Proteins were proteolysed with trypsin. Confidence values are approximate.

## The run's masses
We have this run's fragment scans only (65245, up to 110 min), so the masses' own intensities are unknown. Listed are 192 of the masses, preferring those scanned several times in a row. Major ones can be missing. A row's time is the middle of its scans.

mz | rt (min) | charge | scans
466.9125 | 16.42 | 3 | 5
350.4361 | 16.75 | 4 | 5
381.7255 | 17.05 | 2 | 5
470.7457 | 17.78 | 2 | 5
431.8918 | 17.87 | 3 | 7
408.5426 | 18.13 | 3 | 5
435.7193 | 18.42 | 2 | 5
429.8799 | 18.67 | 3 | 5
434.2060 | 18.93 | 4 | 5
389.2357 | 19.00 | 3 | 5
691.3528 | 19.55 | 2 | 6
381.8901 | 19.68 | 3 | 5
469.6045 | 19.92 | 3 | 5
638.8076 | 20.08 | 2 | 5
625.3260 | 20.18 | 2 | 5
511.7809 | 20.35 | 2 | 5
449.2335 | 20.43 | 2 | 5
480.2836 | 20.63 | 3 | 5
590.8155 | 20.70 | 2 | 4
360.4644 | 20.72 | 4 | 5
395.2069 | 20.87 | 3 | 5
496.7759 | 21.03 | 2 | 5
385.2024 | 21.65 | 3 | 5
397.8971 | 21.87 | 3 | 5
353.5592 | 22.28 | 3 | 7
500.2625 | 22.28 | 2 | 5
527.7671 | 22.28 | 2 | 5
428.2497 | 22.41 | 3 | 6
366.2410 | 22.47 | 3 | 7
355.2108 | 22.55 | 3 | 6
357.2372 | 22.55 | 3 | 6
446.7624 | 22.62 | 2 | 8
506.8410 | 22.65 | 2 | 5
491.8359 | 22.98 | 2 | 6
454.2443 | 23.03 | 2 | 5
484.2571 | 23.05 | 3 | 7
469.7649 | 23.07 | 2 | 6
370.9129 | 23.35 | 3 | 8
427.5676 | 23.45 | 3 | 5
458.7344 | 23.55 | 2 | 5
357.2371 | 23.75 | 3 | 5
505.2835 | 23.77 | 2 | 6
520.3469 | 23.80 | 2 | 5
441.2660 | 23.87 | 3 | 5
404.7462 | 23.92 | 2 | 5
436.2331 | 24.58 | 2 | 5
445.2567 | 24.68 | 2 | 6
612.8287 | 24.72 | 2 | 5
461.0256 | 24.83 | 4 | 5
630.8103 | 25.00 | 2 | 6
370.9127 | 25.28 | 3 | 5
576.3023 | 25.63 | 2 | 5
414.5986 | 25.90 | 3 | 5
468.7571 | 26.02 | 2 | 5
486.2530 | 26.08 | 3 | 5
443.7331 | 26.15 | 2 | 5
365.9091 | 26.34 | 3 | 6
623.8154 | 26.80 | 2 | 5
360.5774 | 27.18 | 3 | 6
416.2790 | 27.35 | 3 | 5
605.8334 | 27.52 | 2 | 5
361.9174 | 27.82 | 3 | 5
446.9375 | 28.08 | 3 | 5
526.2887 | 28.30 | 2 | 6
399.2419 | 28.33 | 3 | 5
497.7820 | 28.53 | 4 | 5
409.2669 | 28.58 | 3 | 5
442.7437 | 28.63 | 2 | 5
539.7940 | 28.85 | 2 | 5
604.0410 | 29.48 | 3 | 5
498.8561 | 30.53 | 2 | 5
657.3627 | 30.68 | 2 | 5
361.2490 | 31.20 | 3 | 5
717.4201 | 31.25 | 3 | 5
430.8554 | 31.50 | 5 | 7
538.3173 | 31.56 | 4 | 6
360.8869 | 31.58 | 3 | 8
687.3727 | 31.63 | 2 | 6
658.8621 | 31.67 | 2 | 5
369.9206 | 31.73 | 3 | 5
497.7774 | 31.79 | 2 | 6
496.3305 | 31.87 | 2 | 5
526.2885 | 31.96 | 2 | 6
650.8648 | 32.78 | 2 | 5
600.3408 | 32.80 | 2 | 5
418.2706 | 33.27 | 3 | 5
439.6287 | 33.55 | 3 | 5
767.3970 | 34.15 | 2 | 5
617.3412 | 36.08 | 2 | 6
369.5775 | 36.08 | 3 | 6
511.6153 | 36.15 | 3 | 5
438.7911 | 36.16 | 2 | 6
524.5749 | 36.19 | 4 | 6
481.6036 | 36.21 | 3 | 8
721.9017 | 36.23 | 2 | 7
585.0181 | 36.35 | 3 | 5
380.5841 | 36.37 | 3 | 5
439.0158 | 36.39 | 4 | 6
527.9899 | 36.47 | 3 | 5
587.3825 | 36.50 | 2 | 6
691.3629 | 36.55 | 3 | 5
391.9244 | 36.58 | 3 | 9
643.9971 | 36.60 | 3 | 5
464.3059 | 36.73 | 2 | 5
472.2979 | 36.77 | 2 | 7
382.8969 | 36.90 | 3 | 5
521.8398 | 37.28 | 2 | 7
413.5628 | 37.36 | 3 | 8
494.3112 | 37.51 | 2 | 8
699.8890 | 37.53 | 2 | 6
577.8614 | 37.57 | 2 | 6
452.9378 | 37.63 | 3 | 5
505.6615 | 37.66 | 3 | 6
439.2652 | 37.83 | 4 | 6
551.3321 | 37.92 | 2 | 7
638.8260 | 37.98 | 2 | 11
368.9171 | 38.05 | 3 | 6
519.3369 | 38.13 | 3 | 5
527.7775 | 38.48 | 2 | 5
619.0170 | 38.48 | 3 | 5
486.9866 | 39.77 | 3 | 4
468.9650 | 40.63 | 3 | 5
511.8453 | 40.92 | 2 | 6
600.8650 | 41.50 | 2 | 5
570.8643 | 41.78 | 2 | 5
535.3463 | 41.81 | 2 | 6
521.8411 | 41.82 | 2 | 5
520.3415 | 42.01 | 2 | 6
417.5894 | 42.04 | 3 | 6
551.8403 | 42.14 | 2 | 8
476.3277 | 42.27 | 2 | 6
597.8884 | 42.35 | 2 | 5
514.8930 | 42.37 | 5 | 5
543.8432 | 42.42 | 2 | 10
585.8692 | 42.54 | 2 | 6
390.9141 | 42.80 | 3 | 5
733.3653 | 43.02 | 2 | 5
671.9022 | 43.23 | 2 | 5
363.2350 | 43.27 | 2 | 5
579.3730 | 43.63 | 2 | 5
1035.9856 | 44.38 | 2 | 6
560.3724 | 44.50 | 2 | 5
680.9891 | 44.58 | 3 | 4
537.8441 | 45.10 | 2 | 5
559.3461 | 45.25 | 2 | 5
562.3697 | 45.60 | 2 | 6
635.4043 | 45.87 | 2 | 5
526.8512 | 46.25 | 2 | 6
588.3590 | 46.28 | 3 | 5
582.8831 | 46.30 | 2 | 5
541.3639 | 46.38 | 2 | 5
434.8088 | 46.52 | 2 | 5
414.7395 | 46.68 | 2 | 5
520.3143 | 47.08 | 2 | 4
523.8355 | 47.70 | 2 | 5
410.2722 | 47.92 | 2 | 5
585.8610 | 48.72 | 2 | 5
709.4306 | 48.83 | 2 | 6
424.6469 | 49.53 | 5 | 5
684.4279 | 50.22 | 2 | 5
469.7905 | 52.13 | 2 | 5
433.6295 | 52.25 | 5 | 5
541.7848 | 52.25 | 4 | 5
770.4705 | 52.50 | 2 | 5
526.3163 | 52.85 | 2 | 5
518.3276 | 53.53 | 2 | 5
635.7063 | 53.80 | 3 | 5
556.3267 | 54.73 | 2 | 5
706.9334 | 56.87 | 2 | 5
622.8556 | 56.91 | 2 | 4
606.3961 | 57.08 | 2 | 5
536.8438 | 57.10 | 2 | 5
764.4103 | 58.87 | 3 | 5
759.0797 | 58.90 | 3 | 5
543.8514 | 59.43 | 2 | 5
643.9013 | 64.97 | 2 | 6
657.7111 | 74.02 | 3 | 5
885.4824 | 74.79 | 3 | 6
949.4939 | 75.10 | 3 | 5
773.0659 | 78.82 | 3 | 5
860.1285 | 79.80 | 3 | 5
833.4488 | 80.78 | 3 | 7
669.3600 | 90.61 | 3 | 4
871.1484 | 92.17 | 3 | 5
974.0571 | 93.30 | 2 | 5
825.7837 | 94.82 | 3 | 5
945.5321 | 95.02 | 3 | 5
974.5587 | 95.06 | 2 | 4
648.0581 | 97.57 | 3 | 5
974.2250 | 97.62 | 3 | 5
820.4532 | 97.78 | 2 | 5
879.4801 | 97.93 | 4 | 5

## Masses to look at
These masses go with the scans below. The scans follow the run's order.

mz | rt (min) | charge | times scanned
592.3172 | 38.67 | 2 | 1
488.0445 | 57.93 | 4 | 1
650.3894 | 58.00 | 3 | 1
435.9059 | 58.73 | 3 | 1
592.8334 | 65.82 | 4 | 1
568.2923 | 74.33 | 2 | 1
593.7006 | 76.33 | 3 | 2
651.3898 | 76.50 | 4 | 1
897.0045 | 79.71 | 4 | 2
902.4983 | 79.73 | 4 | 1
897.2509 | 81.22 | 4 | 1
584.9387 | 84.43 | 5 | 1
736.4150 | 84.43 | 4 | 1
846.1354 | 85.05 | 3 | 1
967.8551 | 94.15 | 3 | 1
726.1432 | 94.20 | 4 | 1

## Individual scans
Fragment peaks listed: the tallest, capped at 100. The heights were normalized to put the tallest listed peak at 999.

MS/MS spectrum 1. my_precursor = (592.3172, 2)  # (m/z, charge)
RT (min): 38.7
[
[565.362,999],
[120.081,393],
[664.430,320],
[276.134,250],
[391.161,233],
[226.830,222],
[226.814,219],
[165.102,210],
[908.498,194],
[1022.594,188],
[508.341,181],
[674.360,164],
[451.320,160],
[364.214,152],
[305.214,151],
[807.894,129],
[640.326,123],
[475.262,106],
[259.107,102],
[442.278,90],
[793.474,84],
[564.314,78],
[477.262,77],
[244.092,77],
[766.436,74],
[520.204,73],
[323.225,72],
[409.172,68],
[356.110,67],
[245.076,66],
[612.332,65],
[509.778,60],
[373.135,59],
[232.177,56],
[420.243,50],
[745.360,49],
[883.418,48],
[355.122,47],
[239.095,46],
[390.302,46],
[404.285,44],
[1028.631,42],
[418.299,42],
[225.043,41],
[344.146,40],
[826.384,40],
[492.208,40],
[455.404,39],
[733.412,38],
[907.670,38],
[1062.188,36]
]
Top candidate: FQDEVGGK(tmtpro) (99%)
Fragment matches: 565.362 -> y3, 120.081 -> Imm-F, 664.430 -> y4, 276.134 -> b2, 391.161 -> b3, 908.498 -> y6, 508.341 -> y2, 451.320 -> y1, 305.214 -> intact tag, 259.107 -> b2-NH3, 793.474 -> y5, 244.092 -> int(QD), 520.204 -> b4, 245.076 -> int(DE), 509.778 -> y7-H2O^2, 373.135 -> int(QDE), 355.122 -> int(QDE-H2O), 344.146 -> int(DEV), 492.208 -> a4

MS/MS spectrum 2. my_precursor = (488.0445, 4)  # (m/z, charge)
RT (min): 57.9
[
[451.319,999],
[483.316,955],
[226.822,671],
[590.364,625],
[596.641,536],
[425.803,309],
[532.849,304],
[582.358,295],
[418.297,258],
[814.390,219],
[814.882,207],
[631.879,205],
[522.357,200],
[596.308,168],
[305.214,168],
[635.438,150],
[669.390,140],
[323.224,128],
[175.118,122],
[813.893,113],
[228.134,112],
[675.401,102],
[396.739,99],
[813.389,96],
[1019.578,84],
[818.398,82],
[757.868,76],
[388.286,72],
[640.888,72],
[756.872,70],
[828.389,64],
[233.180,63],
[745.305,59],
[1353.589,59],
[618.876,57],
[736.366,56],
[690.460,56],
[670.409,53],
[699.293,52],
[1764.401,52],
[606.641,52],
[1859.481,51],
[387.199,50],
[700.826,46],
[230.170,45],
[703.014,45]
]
Top candidate: (tmtpro)-LK(tmtpro)DVDTSMK(tmtpro) (99%)
Fragment matches: 451.319 -> y1, 483.316 -> b3^2, 590.364 -> b5^2, 425.803 -> b2^2, 532.849 -> b4^2, 582.358 -> y2, 418.297 -> b1, 631.879 -> b6-H2O^2, 305.214 -> intact tag, 669.390 -> y3, 675.401 -> b7-H2O^2, 640.888 -> b6^2

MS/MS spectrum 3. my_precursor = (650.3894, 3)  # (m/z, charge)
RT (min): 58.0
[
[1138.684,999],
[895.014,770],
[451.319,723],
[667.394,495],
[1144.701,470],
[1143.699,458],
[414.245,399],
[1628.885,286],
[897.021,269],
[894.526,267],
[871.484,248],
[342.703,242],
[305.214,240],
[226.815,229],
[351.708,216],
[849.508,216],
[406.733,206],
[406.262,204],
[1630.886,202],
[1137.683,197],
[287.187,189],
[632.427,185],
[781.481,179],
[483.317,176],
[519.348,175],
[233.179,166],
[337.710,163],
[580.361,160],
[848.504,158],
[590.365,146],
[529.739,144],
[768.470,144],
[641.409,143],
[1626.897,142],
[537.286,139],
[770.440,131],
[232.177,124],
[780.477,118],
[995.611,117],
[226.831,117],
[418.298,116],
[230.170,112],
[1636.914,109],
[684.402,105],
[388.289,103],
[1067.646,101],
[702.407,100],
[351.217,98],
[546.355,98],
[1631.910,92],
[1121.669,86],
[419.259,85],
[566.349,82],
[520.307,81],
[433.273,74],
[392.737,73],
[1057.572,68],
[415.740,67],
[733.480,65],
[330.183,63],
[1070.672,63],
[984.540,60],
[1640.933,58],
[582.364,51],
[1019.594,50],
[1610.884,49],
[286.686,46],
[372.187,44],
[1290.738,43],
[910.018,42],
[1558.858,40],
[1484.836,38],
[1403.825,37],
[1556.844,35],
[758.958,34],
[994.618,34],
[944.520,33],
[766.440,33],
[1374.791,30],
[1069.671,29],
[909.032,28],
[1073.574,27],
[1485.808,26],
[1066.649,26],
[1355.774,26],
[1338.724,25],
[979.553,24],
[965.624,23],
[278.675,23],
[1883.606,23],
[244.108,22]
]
Same neutral mass as scan 2, in a different charge state and at about the same time. Recurring here: that scan's b1, b3^2, b5^2, y1 and y2.
Top candidate: (tmtpro)-LK(tmtpro)DVDTSMK(tmtpro) (90%)
Fragment matches: 451.319 -> y1, 305.214 -> intact tag, 483.317 -> b3^2, 590.365 -> b5^2, 770.440 -> y4, 418.298 -> b1, 684.402 -> b7^2, 984.540 -> y6, 582.364 -> y2, 766.440 -> y8^2, 965.624 -> b3

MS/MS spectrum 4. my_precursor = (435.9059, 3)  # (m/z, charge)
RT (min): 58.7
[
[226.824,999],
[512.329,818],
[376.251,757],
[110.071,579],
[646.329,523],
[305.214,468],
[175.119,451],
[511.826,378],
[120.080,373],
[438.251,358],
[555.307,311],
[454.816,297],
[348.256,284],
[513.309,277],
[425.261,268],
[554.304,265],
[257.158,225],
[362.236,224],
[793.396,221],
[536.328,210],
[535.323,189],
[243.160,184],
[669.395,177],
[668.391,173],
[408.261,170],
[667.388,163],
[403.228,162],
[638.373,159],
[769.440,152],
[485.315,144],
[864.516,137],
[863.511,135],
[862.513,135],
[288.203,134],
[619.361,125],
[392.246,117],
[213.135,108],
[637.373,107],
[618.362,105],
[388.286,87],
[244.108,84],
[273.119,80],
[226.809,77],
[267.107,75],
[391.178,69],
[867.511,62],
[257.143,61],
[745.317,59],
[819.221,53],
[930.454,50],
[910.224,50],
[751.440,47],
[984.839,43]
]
Top candidate: (tmtpro)-AHFGWIDR (98%)
Fragment matches: 376.251 -> b1, 110.071 -> Imm-H, 646.329 -> y5, 305.214 -> intact tag, 175.119 -> y1, 120.080 -> Imm-F, 348.256 -> a1, 513.309 -> b2, 257.158 -> b2^2, 793.396 -> y6, 403.228 -> y3, 485.315 -> a2, 273.119 -> y2-NH3, 391.178 -> int(FGW), 930.454 -> y7

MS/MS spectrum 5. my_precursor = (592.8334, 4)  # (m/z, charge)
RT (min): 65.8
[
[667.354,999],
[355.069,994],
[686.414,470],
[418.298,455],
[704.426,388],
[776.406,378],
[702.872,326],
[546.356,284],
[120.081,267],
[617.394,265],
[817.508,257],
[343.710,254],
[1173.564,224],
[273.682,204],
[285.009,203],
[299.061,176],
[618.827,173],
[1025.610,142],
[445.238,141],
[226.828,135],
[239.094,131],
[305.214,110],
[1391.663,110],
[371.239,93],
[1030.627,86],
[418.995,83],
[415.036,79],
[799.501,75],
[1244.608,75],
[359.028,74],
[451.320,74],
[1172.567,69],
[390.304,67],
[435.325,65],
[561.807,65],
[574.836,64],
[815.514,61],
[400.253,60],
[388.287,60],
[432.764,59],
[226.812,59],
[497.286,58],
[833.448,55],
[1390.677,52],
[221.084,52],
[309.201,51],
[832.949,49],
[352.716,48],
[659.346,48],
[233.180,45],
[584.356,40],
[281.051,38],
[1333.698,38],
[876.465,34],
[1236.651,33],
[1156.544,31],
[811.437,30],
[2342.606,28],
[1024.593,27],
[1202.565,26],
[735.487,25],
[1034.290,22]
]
Top candidate: (tmtpro)-IQASLFAPNEEEK(tmtpro)QR (99%)
Fragment matches: 667.354 -> y8^2, 686.414 -> b4-H2O, 418.298 -> b1, 704.426 -> b4, 776.406 -> y10^2, 702.872 -> y9^2, 546.356 -> b2, 120.081 -> Imm-F, 617.394 -> b3, 817.508 -> b5, 618.827 -> y7^2, 445.238 -> y8^3, 305.214 -> intact tag, 799.501 -> b5-H2O, 390.304 -> a1, 561.807 -> y6^2, 432.764 -> y4^2, 497.286 -> y5^2, 833.448 -> y11^2 13C, 832.949 -> y11^2, 1333.698 -> y8, 876.465 -> y12^2, 1236.651 -> y7

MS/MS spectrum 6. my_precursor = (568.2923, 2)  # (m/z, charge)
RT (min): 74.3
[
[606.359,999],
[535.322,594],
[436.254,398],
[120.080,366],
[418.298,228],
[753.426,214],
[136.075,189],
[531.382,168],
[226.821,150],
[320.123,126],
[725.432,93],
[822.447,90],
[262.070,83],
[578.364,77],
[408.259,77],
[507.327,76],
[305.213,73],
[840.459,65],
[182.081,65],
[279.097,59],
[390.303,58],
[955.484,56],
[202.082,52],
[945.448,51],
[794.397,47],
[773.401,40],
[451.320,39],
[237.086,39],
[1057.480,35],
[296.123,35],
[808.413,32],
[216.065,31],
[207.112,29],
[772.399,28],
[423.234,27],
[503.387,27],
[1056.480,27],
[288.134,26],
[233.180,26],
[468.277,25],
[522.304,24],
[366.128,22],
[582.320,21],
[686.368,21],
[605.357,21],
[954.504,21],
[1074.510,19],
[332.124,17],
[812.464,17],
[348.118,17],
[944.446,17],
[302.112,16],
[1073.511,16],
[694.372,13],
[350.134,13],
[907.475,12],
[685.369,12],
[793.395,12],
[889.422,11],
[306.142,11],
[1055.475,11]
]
Top candidate: (tmtpro)-MVAFSNY (98%)
Fragment matches: 606.359 -> b3, 535.322 -> b2, 436.254 -> b1, 120.080 -> Imm-F, 753.426 -> b4, 136.075 -> Imm-Y, 725.432 -> a4, 822.447 -> b5-H2O, 578.364 -> a3, 408.259 -> a1, 507.327 -> a2, 305.213 -> intact tag, 840.459 -> b5, 182.081 -> y1, 279.097 -> y2-NH3, 202.082 -> int(SN), 296.123 -> y2, 288.134 -> int(AFS-H2O), 366.128 -> y3-NH3, 954.504 -> b6, 812.464 -> a5, 306.142 -> int(AFS)

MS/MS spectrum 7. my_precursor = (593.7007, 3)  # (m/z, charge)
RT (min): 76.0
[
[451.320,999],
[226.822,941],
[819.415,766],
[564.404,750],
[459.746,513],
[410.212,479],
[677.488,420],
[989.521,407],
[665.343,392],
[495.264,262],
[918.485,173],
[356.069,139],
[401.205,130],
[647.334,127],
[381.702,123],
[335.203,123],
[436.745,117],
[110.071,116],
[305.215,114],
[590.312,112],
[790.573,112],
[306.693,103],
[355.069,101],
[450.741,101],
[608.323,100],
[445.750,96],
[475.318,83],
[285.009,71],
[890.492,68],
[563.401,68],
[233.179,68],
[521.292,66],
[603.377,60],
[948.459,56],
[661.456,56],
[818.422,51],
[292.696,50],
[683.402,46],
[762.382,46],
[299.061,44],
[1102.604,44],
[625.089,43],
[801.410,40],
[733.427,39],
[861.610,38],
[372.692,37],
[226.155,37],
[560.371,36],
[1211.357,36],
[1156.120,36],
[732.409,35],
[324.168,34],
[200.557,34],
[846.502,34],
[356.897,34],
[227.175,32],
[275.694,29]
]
Top candidate: (tmtpro)-DTSGPGVAILIK(tmtpro) (99%)
Fragment matches: 451.320 -> y1, 819.415 -> b6, 564.404 -> y2, 677.488 -> y3, 989.521 -> b8, 665.343 -> b4, 918.485 -> b7, 647.334 -> b4-H2O, 305.215 -> intact tag, 590.312 -> b3-H2O, 790.573 -> y4, 608.323 -> b3, 890.492 -> a7, 521.292 -> b2, 1102.604 -> b9, 801.410 -> b6-H2O, 861.610 -> y5, 227.175 -> int(IL)

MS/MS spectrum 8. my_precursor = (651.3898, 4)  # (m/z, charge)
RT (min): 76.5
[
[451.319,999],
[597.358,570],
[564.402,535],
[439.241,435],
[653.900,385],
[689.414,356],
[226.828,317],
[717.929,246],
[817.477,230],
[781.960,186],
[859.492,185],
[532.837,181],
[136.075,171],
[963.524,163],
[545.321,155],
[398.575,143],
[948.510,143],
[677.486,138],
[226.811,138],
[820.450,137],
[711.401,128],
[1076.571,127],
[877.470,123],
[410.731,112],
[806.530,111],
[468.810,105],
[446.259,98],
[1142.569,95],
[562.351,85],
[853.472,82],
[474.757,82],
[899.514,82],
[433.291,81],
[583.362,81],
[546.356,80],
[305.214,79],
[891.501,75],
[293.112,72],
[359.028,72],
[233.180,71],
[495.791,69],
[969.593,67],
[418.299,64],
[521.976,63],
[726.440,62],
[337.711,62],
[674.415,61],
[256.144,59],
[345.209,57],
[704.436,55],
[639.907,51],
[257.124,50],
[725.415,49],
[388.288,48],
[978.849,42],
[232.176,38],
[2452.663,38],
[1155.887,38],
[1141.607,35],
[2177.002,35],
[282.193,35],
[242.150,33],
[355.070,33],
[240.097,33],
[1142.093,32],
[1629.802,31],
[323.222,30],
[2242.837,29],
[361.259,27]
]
Top candidate: (tmtpro)-QK(tmtpro)AQEIQQAYELIK(tmtpro) (99%)
Fragment matches: 451.319 -> y1, 597.358 -> b5^2, 564.402 -> y2, 653.900 -> b6^2, 717.929 -> b7^2, 817.477 -> b9^2, 781.960 -> b8^2, 532.837 -> b4^2, 136.075 -> Imm-Y, 963.524 -> b11^2, 677.486 -> y3, 806.530 -> y4, 468.810 -> b3^2, 433.291 -> b2^2, 305.214 -> intact tag, 293.112 -> int(YE), 969.593 -> y5, 257.124 -> int(QQ), 242.150 -> int(IQ)
Likely interfering peptide: (tmtpro)-LGSYQSSDFVLK(tmtpro) [z=3] - 562.351 -> b3, 725.415 -> b4, 853.472 -> b5, 1142.569 -> b8

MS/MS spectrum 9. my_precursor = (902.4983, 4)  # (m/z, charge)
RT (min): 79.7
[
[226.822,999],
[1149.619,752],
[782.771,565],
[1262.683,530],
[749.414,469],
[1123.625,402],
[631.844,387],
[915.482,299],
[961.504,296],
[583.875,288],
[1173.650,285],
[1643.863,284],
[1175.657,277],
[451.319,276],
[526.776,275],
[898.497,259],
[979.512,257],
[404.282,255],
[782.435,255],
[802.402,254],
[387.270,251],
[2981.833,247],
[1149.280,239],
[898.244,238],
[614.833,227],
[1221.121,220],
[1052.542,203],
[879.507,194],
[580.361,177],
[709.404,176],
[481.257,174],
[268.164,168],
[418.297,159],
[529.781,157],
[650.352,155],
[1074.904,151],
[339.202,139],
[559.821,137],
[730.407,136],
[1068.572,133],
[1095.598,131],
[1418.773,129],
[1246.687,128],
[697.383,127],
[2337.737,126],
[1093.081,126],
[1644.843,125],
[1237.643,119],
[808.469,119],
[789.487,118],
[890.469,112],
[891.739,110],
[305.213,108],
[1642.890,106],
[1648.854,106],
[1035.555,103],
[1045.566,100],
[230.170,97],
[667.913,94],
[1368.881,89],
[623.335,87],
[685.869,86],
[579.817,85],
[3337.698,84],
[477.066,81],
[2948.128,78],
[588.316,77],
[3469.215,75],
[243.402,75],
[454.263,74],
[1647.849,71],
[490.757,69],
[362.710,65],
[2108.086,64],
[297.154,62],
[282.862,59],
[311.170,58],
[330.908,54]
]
Top candidate: (tmtpro)-VTGATK(tmtpro)PATMETGLTVGVPLHINEGDVLR, carrying a sodium ion in place of a proton (+21.982 Da) at an undetermined site (40%); another sequence or form (60%)
Fragment matches: 1262.683 -> y11, 1123.625 -> b17^2, 631.844 -> y11^2, 915.482 -> y8, 583.875 -> b6^2, 526.776 -> y9^2, 898.497 -> parent-NH3^4 13C, 404.282 -> b1, 802.402 -> y7, 387.270 -> y3, 898.244 -> parent-NH3^4, 1221.121 -> y23^2, 1052.542 -> y9, 1068.572 -> y28^3, 1418.773 -> y13, 305.213 -> intact tag, 1045.566 -> b15^2, 667.913 -> b8^2, 623.335 -> y11-NH3^2

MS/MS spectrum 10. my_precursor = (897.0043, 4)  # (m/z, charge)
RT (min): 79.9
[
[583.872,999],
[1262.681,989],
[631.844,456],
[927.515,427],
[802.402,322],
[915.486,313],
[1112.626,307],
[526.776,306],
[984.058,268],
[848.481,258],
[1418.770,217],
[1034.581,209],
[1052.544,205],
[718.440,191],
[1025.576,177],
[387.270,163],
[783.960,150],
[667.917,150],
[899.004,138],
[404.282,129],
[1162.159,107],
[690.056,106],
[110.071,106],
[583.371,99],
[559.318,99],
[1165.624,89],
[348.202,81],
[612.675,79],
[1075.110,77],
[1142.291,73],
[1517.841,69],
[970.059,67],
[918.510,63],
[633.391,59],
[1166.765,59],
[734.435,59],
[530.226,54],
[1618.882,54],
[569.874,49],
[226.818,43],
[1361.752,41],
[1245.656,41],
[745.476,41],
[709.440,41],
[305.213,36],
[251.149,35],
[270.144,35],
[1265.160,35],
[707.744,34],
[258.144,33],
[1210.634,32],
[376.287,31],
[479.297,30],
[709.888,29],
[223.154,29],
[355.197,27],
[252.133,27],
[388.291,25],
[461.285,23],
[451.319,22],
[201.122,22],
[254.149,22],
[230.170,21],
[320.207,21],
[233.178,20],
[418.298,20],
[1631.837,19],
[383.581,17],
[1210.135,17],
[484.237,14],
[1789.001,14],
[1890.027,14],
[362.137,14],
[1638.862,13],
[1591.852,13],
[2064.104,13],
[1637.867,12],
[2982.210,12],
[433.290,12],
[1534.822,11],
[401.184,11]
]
Top candidate: (tmtpro)-VTGATK(tmtpro)PATMETGLTVGVPLHINEGDVLR (99%)
Fragment matches: 583.872 -> b6^2, 1262.681 -> y11, 631.844 -> y11^2, 927.515 -> b13^2, 802.402 -> y7, 915.486 -> y8, 1112.626 -> b17^2, 526.776 -> y9^2, 984.058 -> b14^2, 848.481 -> b11^2, 1418.770 -> y13, 1034.581 -> b15^2, 1052.544 -> y9, 718.440 -> b9^2, 1025.576 -> b15-H2O^2, 387.270 -> y3, 783.960 -> b10^2, 667.917 -> b8^2, 899.004 -> b12^2, 404.282 -> b1, 1162.159 -> b18^2, 110.071 -> Imm-H, 559.318 -> y5, 1165.624 -> y10, 348.202 -> int(PLH), 1075.110 -> b16-H2O^2, 1517.841 -> y14, 918.510 -> b13-H2O^2, 633.391 -> b4, 734.435 -> b5, 530.226 -> int(PATME), 1618.882 -> y15, 1361.752 -> y12, 1245.656 -> y11-NH3, 709.440 -> b9-H2O^2, 305.213 -> intact tag, 251.149 -> int(LH), 270.144 -> int(PAT), 258.144 -> int(TVG), 1210.634 -> y23^2 13C, 376.287 -> a1, 709.888 -> y13^2, 223.154 -> int(LH-CO), 252.133 -> int(PAT-H2O), 461.285 -> int(PLHI), 201.122 -> int(TV), 254.149 -> int(GVP), 1210.135 -> y23^2, 1789.001 -> y17, 1890.027 -> y18, 362.137 -> int(TME), 401.184 -> int(PATM)

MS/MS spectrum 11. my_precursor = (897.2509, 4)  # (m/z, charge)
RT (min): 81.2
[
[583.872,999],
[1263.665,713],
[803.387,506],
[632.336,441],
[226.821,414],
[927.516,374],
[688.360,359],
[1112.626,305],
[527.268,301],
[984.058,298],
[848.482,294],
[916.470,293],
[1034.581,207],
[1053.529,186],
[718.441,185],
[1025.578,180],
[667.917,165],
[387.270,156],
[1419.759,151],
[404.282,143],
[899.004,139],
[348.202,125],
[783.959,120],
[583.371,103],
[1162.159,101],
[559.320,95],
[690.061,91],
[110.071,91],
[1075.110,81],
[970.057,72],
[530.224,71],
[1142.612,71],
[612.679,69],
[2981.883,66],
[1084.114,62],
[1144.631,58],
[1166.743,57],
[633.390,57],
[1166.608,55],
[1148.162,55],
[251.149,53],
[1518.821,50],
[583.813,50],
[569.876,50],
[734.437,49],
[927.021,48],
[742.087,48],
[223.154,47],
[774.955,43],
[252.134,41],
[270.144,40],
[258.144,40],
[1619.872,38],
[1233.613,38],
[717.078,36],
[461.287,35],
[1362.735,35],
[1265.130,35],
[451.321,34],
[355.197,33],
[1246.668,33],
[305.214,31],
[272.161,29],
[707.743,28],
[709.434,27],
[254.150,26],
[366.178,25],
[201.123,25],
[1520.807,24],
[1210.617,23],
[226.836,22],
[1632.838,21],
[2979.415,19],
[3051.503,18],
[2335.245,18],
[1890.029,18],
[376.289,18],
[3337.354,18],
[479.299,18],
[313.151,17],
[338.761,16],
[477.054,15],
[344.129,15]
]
Compared with scan 10, this peptide measures about 0.99 Da heavier. Recurring here: scan 10's b12^2, b13^2, b14^2, b15^2, b17^2, b18^2, y3 and y5. Shifted by that mass, divided by the ion's charge: that scan's y7 to 803.387, y8 to 916.470, y9 to 1053.529, y9^2 to 527.268, y10 to 1166.608.
Top candidate: (tmtpro)-VTGATK(tmtpro)PATMETGLTVGVPLHIN(deam)EGDVLR (99%)
Fragment matches: 583.872 -> b6^2, 1263.665 -> y11, 803.387 -> y7, 632.336 -> y11^2, 927.516 -> b13^2, 688.360 -> y6, 1112.626 -> b17^2, 527.268 -> y9^2, 984.058 -> b14^2, 848.482 -> b11^2, 916.470 -> y8, 1034.581 -> b15^2, 1053.529 -> y9, 718.441 -> b9^2, 1025.578 -> b15-H2O^2, 667.917 -> b8^2, 387.270 -> y3, 1419.759 -> y13, 404.282 -> b1, 899.004 -> b12^2, 348.202 -> int(PLH), 783.959 -> b10^2, 1162.159 -> b18^2, 559.320 -> y5, 110.071 -> Imm-H, 1075.110 -> b16-H2O^2, 530.224 -> int(PATME), 1084.114 -> b16^2, 1166.743 -> b6, 633.390 -> b4, 1166.608 -> y10, 251.149 -> int(LH), 1518.821 -> y14, 583.813 -> y10^2, 734.437 -> b5, 223.154 -> int(LH-CO), 774.955 -> b10-H2O^2, 252.134 -> int(PAT-H2O), 270.144 -> int(PAT), 258.144 -> int(TVG), 1619.872 -> y15, 461.287 -> int(PLHI), 1362.735 -> y12, 305.214 -> intact tag, 272.161 -> int(TGL), 709.434 -> b9-H2O^2, 254.150 -> int(GVP), 366.178 -> int(HIN(deam)), 201.123 -> int(TV), 1210.617 -> y23^2, 376.289 -> a1

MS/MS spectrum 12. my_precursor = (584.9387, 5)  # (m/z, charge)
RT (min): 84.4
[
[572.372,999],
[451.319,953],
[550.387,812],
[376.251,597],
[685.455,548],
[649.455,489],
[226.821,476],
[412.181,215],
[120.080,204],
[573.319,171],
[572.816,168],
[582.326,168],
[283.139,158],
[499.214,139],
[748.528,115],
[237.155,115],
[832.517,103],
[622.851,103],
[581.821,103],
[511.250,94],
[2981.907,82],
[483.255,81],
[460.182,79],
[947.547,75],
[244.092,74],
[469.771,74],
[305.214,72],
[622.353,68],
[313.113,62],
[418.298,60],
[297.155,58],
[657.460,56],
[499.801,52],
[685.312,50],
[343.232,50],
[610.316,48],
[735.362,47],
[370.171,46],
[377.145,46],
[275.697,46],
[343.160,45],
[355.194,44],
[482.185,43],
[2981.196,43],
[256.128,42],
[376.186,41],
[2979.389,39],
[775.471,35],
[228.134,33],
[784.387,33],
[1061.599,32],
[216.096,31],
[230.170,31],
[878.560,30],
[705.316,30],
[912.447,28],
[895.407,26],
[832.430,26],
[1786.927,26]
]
Top candidate: (tmtpro)-APVIFDNTVQVSVSPANEVVVK(tmtpro) (90%)
Fragment matches: 572.372 -> b3, 451.319 -> y1, 550.387 -> y2, 376.251 -> b1, 685.455 -> b4, 649.455 -> y3, 412.181 -> int(PANE), 120.080 -> Imm-F, 283.139 -> int(PAN), 748.528 -> y4, 832.517 -> b5, 511.250 -> int(PANEV), 947.547 -> b6, 244.092 -> int(NE), 305.214 -> intact tag, 657.460 -> a4, 610.316 -> int(PANEVV), 370.171 -> int(SPAN), 377.145 -> int(FDN), 275.697 -> y2^2, 343.160 -> int(NEV), 355.194 -> int(VSPA), 256.128 -> int(SPA), 376.186 -> int(IFD), 228.134 -> int(VQ), 1061.599 -> b7, 216.096 -> int(NT)

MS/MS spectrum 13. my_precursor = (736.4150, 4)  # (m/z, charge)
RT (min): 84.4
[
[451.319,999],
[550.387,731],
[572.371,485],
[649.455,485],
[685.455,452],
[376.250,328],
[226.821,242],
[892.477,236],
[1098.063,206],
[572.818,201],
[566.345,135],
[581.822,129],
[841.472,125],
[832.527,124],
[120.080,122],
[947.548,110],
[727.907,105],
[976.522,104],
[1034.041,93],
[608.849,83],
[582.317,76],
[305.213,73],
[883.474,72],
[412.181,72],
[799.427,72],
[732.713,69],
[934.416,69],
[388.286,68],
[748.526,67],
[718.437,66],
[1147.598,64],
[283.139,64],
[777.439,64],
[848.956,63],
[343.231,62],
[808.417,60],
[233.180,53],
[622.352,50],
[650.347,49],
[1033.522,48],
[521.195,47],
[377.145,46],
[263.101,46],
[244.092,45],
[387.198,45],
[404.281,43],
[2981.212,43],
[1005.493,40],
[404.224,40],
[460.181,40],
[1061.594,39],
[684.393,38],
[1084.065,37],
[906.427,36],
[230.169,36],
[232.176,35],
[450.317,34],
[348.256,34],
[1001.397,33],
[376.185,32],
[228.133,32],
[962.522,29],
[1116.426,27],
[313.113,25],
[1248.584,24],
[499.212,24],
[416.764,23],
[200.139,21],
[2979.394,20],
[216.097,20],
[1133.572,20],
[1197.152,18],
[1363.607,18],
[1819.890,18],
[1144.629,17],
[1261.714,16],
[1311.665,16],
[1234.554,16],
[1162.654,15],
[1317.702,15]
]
Compared with scan 12, the neutral mass is about 21.97 Da heavier. The peaks in common include that scan's b4, b5, b6, b7, y1, y2, y3 and y4.
Top candidate: (tmtpro)-APVIFDNTVQVSVSPANEVVVK(tmtpro) + a sodium ion in place of a proton (+21.982 Da) (site open) (90%)
Fragment matches: 451.319 -> y1, 550.387 -> y2, 572.371 -> b3, 649.455 -> y3, 685.455 -> b4, 376.250 -> b1, 841.472 -> y13^2, 832.527 -> b5, 120.080 -> Imm-F, 947.548 -> b6, 727.907 -> y11^2, 305.213 -> intact tag, 748.526 -> y4, 283.139 -> int(PAN), 777.439 -> y12^2, 377.145 -> int(FDN), 263.101 -> int(FD), 1061.594 -> b7, 684.393 -> y10^2, 348.256 -> a1, 376.185 -> int(IFD), 228.133 -> int(VQ), 200.139 -> int(VQ-CO), 216.097 -> int(NT), 1144.629 -> b8-H2O, 1261.714 -> b9

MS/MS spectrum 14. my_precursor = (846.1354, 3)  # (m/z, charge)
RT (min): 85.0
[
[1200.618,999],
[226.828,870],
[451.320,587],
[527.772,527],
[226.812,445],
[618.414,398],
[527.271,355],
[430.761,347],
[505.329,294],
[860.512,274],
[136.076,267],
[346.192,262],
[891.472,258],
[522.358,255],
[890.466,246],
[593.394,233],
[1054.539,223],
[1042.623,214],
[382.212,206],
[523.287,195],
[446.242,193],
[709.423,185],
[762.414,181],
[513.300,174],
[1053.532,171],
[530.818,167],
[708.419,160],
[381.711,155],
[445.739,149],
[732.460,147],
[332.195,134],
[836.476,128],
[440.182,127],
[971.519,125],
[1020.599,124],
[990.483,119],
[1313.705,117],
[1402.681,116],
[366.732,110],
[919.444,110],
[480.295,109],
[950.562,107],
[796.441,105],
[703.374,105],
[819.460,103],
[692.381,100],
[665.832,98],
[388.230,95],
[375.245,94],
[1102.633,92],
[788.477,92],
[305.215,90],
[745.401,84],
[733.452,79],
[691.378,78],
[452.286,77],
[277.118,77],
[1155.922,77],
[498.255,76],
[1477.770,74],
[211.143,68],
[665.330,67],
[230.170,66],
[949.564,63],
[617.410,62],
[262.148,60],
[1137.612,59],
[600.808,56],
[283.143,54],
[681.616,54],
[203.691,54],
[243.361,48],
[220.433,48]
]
Top candidate: (tmtpro)-TVINQVTYLPIASEVTDVNR (99%)
Fragment matches: 1200.618 -> y11, 618.414 -> b3, 505.329 -> b2, 860.512 -> b5, 136.076 -> Imm-Y, 1042.623 -> b7-H2O, 732.460 -> b4, 990.483 -> y9, 1313.705 -> y12, 919.444 -> y8, 703.374 -> y6, 388.230 -> y3, 305.215 -> intact tag, 498.255 -> int(PIASE), 600.808 -> y11^2

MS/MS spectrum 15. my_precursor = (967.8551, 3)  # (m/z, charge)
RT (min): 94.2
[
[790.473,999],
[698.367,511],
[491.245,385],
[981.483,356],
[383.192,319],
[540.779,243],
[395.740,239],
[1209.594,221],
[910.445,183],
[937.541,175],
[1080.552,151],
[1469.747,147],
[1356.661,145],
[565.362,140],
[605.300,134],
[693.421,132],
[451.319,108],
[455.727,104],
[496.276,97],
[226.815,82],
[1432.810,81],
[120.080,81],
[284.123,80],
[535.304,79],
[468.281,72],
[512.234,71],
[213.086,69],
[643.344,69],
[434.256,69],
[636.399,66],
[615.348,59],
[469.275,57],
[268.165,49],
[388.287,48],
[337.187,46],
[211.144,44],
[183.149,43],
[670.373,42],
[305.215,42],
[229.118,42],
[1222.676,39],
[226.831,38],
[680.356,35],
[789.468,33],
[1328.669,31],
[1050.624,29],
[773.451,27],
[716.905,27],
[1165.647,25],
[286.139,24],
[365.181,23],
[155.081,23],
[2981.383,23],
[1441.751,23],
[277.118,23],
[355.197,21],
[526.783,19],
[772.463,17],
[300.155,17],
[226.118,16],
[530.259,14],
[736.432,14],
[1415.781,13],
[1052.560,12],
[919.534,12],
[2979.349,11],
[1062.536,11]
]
Top candidate: (tmtpro)-ETYPDAVEFLPLGDLFPGANK(tmtpro) (99%)
Fragment matches: 790.473 -> y5, 698.367 -> b3, 981.483 -> b6, 383.192 -> int(PDAV), 395.740 -> y5^2, 1209.594 -> b8, 910.445 -> b5, 937.541 -> y6, 1080.552 -> b7, 1469.747 -> b10, 1356.661 -> b9, 565.362 -> y2, 693.421 -> y4, 451.319 -> y1, 496.276 -> int(PLGDL), 1432.810 -> y11, 120.080 -> Imm-F, 284.123 -> int(PDA), 535.304 -> b2, 512.234 -> int(PDAVE), 213.086 -> int(PD), 643.344 -> int(PLGDLF), 434.256 -> b1, 636.399 -> y3, 469.275 -> y6^2, 268.165 -> int(PLG), 211.144 -> int(LP), 183.149 -> int(LP-CO), 670.373 -> a3, 305.215 -> intact tag, 229.118 -> int(VE), 1222.676 -> y9, 680.356 -> b3-H2O, 1328.669 -> a9, 1050.624 -> y7, 773.451 -> y12^2, 716.905 -> y11^2, 1165.647 -> y8, 286.139 -> int(DAV), 155.081 -> int(PG), 1441.751 -> a10, 277.118 -> int(EF), 300.155 -> int(AVE), 226.118 -> int(PGA), 1415.781 -> y11-NH3, 1052.560 -> a7, 1062.536 -> b7-H2O

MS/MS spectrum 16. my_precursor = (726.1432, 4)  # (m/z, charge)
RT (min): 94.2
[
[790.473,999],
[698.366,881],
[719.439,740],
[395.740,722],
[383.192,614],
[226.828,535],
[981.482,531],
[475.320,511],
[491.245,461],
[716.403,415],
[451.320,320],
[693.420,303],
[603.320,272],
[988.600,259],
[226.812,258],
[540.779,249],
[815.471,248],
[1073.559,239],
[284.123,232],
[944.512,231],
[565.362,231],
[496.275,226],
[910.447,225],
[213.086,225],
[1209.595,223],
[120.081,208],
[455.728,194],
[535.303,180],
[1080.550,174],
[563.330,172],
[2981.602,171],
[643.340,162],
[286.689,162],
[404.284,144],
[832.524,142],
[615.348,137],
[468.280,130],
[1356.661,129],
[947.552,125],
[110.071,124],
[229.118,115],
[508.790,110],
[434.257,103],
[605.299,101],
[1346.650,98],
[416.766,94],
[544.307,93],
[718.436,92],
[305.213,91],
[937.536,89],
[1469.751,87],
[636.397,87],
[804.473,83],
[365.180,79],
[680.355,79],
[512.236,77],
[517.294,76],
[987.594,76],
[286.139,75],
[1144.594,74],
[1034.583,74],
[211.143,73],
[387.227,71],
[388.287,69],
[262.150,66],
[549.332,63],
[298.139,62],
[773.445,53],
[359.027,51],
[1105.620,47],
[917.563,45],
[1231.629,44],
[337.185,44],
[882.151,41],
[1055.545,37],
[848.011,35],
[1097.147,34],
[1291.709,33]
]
Same neutral mass as scan 15, in a different charge state and at about the same time. The peaks in common include scan 15's y1, y2, y3, y4, y5, y5^2, y6 and y12^2.
Top candidate: (tmtpro)-ETYPDAVEFLPLGDLFPGANK(tmtpro) (99%)
Fragment matches: 790.473 -> y5, 698.366 -> b3, 395.740 -> y5^2, 383.192 -> int(PDAV), 981.482 -> b6, 451.320 -> y1, 693.420 -> y4, 284.123 -> int(PDA), 565.362 -> y2, 496.275 -> int(PLGDL), 910.447 -> b5, 1209.595 -> b8, 120.081 -> Imm-F, 535.303 -> b2, 1080.550 -> b7, 643.340 -> int(PLGDLF), 1356.661 -> b9, 434.257 -> b1, 305.213 -> intact tag, 937.536 -> y6, 1469.751 -> b10, 636.397 -> y3, 680.355 -> b3-H2O, 512.236 -> int(PDAVE), 517.294 -> b2-H2O, 286.139 -> int(DAV), 387.227 -> y5-NH3^2, 773.445 -> y12^2
Likely interfering peptide: (tmtpro)-VAPFLDSAEEVINNISR [z=3] - 262.150 -> y2, 475.320 -> b2, 603.320 -> y5, 716.403 -> y6, 719.439 -> b4, 815.471 -> y7, 832.524 -> b5, 944.512 -> y8, 947.552 -> b6, 1034.583 -> b7, 1073.559 -> y9, 1105.620 -> b8, 1144.594 -> y10, 1231.629 -> y11, 1346.650 -> y12

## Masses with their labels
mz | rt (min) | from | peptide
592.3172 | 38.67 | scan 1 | FQDEVGGK(tmtpro)
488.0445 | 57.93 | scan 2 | (tmtpro)-LK(tmtpro)DVDTSMK(tmtpro)
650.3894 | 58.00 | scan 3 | (tmtpro)-LK(tmtpro)DVDTSMK(tmtpro)
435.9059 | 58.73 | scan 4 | (tmtpro)-AHFGWIDR
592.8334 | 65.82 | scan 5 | (tmtpro)-IQASLFAPNEEEK(tmtpro)QR
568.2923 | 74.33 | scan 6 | (tmtpro)-MVAFSNY
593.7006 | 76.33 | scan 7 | (tmtpro)-DTSGPGVAILIK(tmtpro)
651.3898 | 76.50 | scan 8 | (tmtpro)-QK(tmtpro)AQEIQQAYELIK(tmtpro)
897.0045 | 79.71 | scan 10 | (tmtpro)-VTGATK(tmtpro)PATMETGLTVGVPLHINEGDVLR
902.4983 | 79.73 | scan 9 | (tmtpro)-VTGATK(tmtpro)PATMETGLTVGVPLHINEGDVLR + a sodium ion in place of a proton (+21.982 Da) (site open) (only a guess)
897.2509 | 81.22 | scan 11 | (tmtpro)-VTGATK(tmtpro)PATMETGLTVGVPLHIN(deam)EGDVLR
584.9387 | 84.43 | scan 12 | (tmtpro)-APVIFDNTVQVSVSPANEVVVK(tmtpro)
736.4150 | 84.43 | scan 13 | (tmtpro)-APVIFDNTVQVSVSPANEVVVK(tmtpro) and a sodium ion in place of a proton (+21.982 Da), position not fixed by the fragments
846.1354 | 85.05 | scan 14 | (tmtpro)-TVINQVTYLPIASEVTDVNR
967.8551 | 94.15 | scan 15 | (tmtpro)-ETYPDAVEFLPLGDLFPGANK(tmtpro)
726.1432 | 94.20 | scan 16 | (tmtpro)-ETYPDAVEFLPLGDLFPGANK(tmtpro)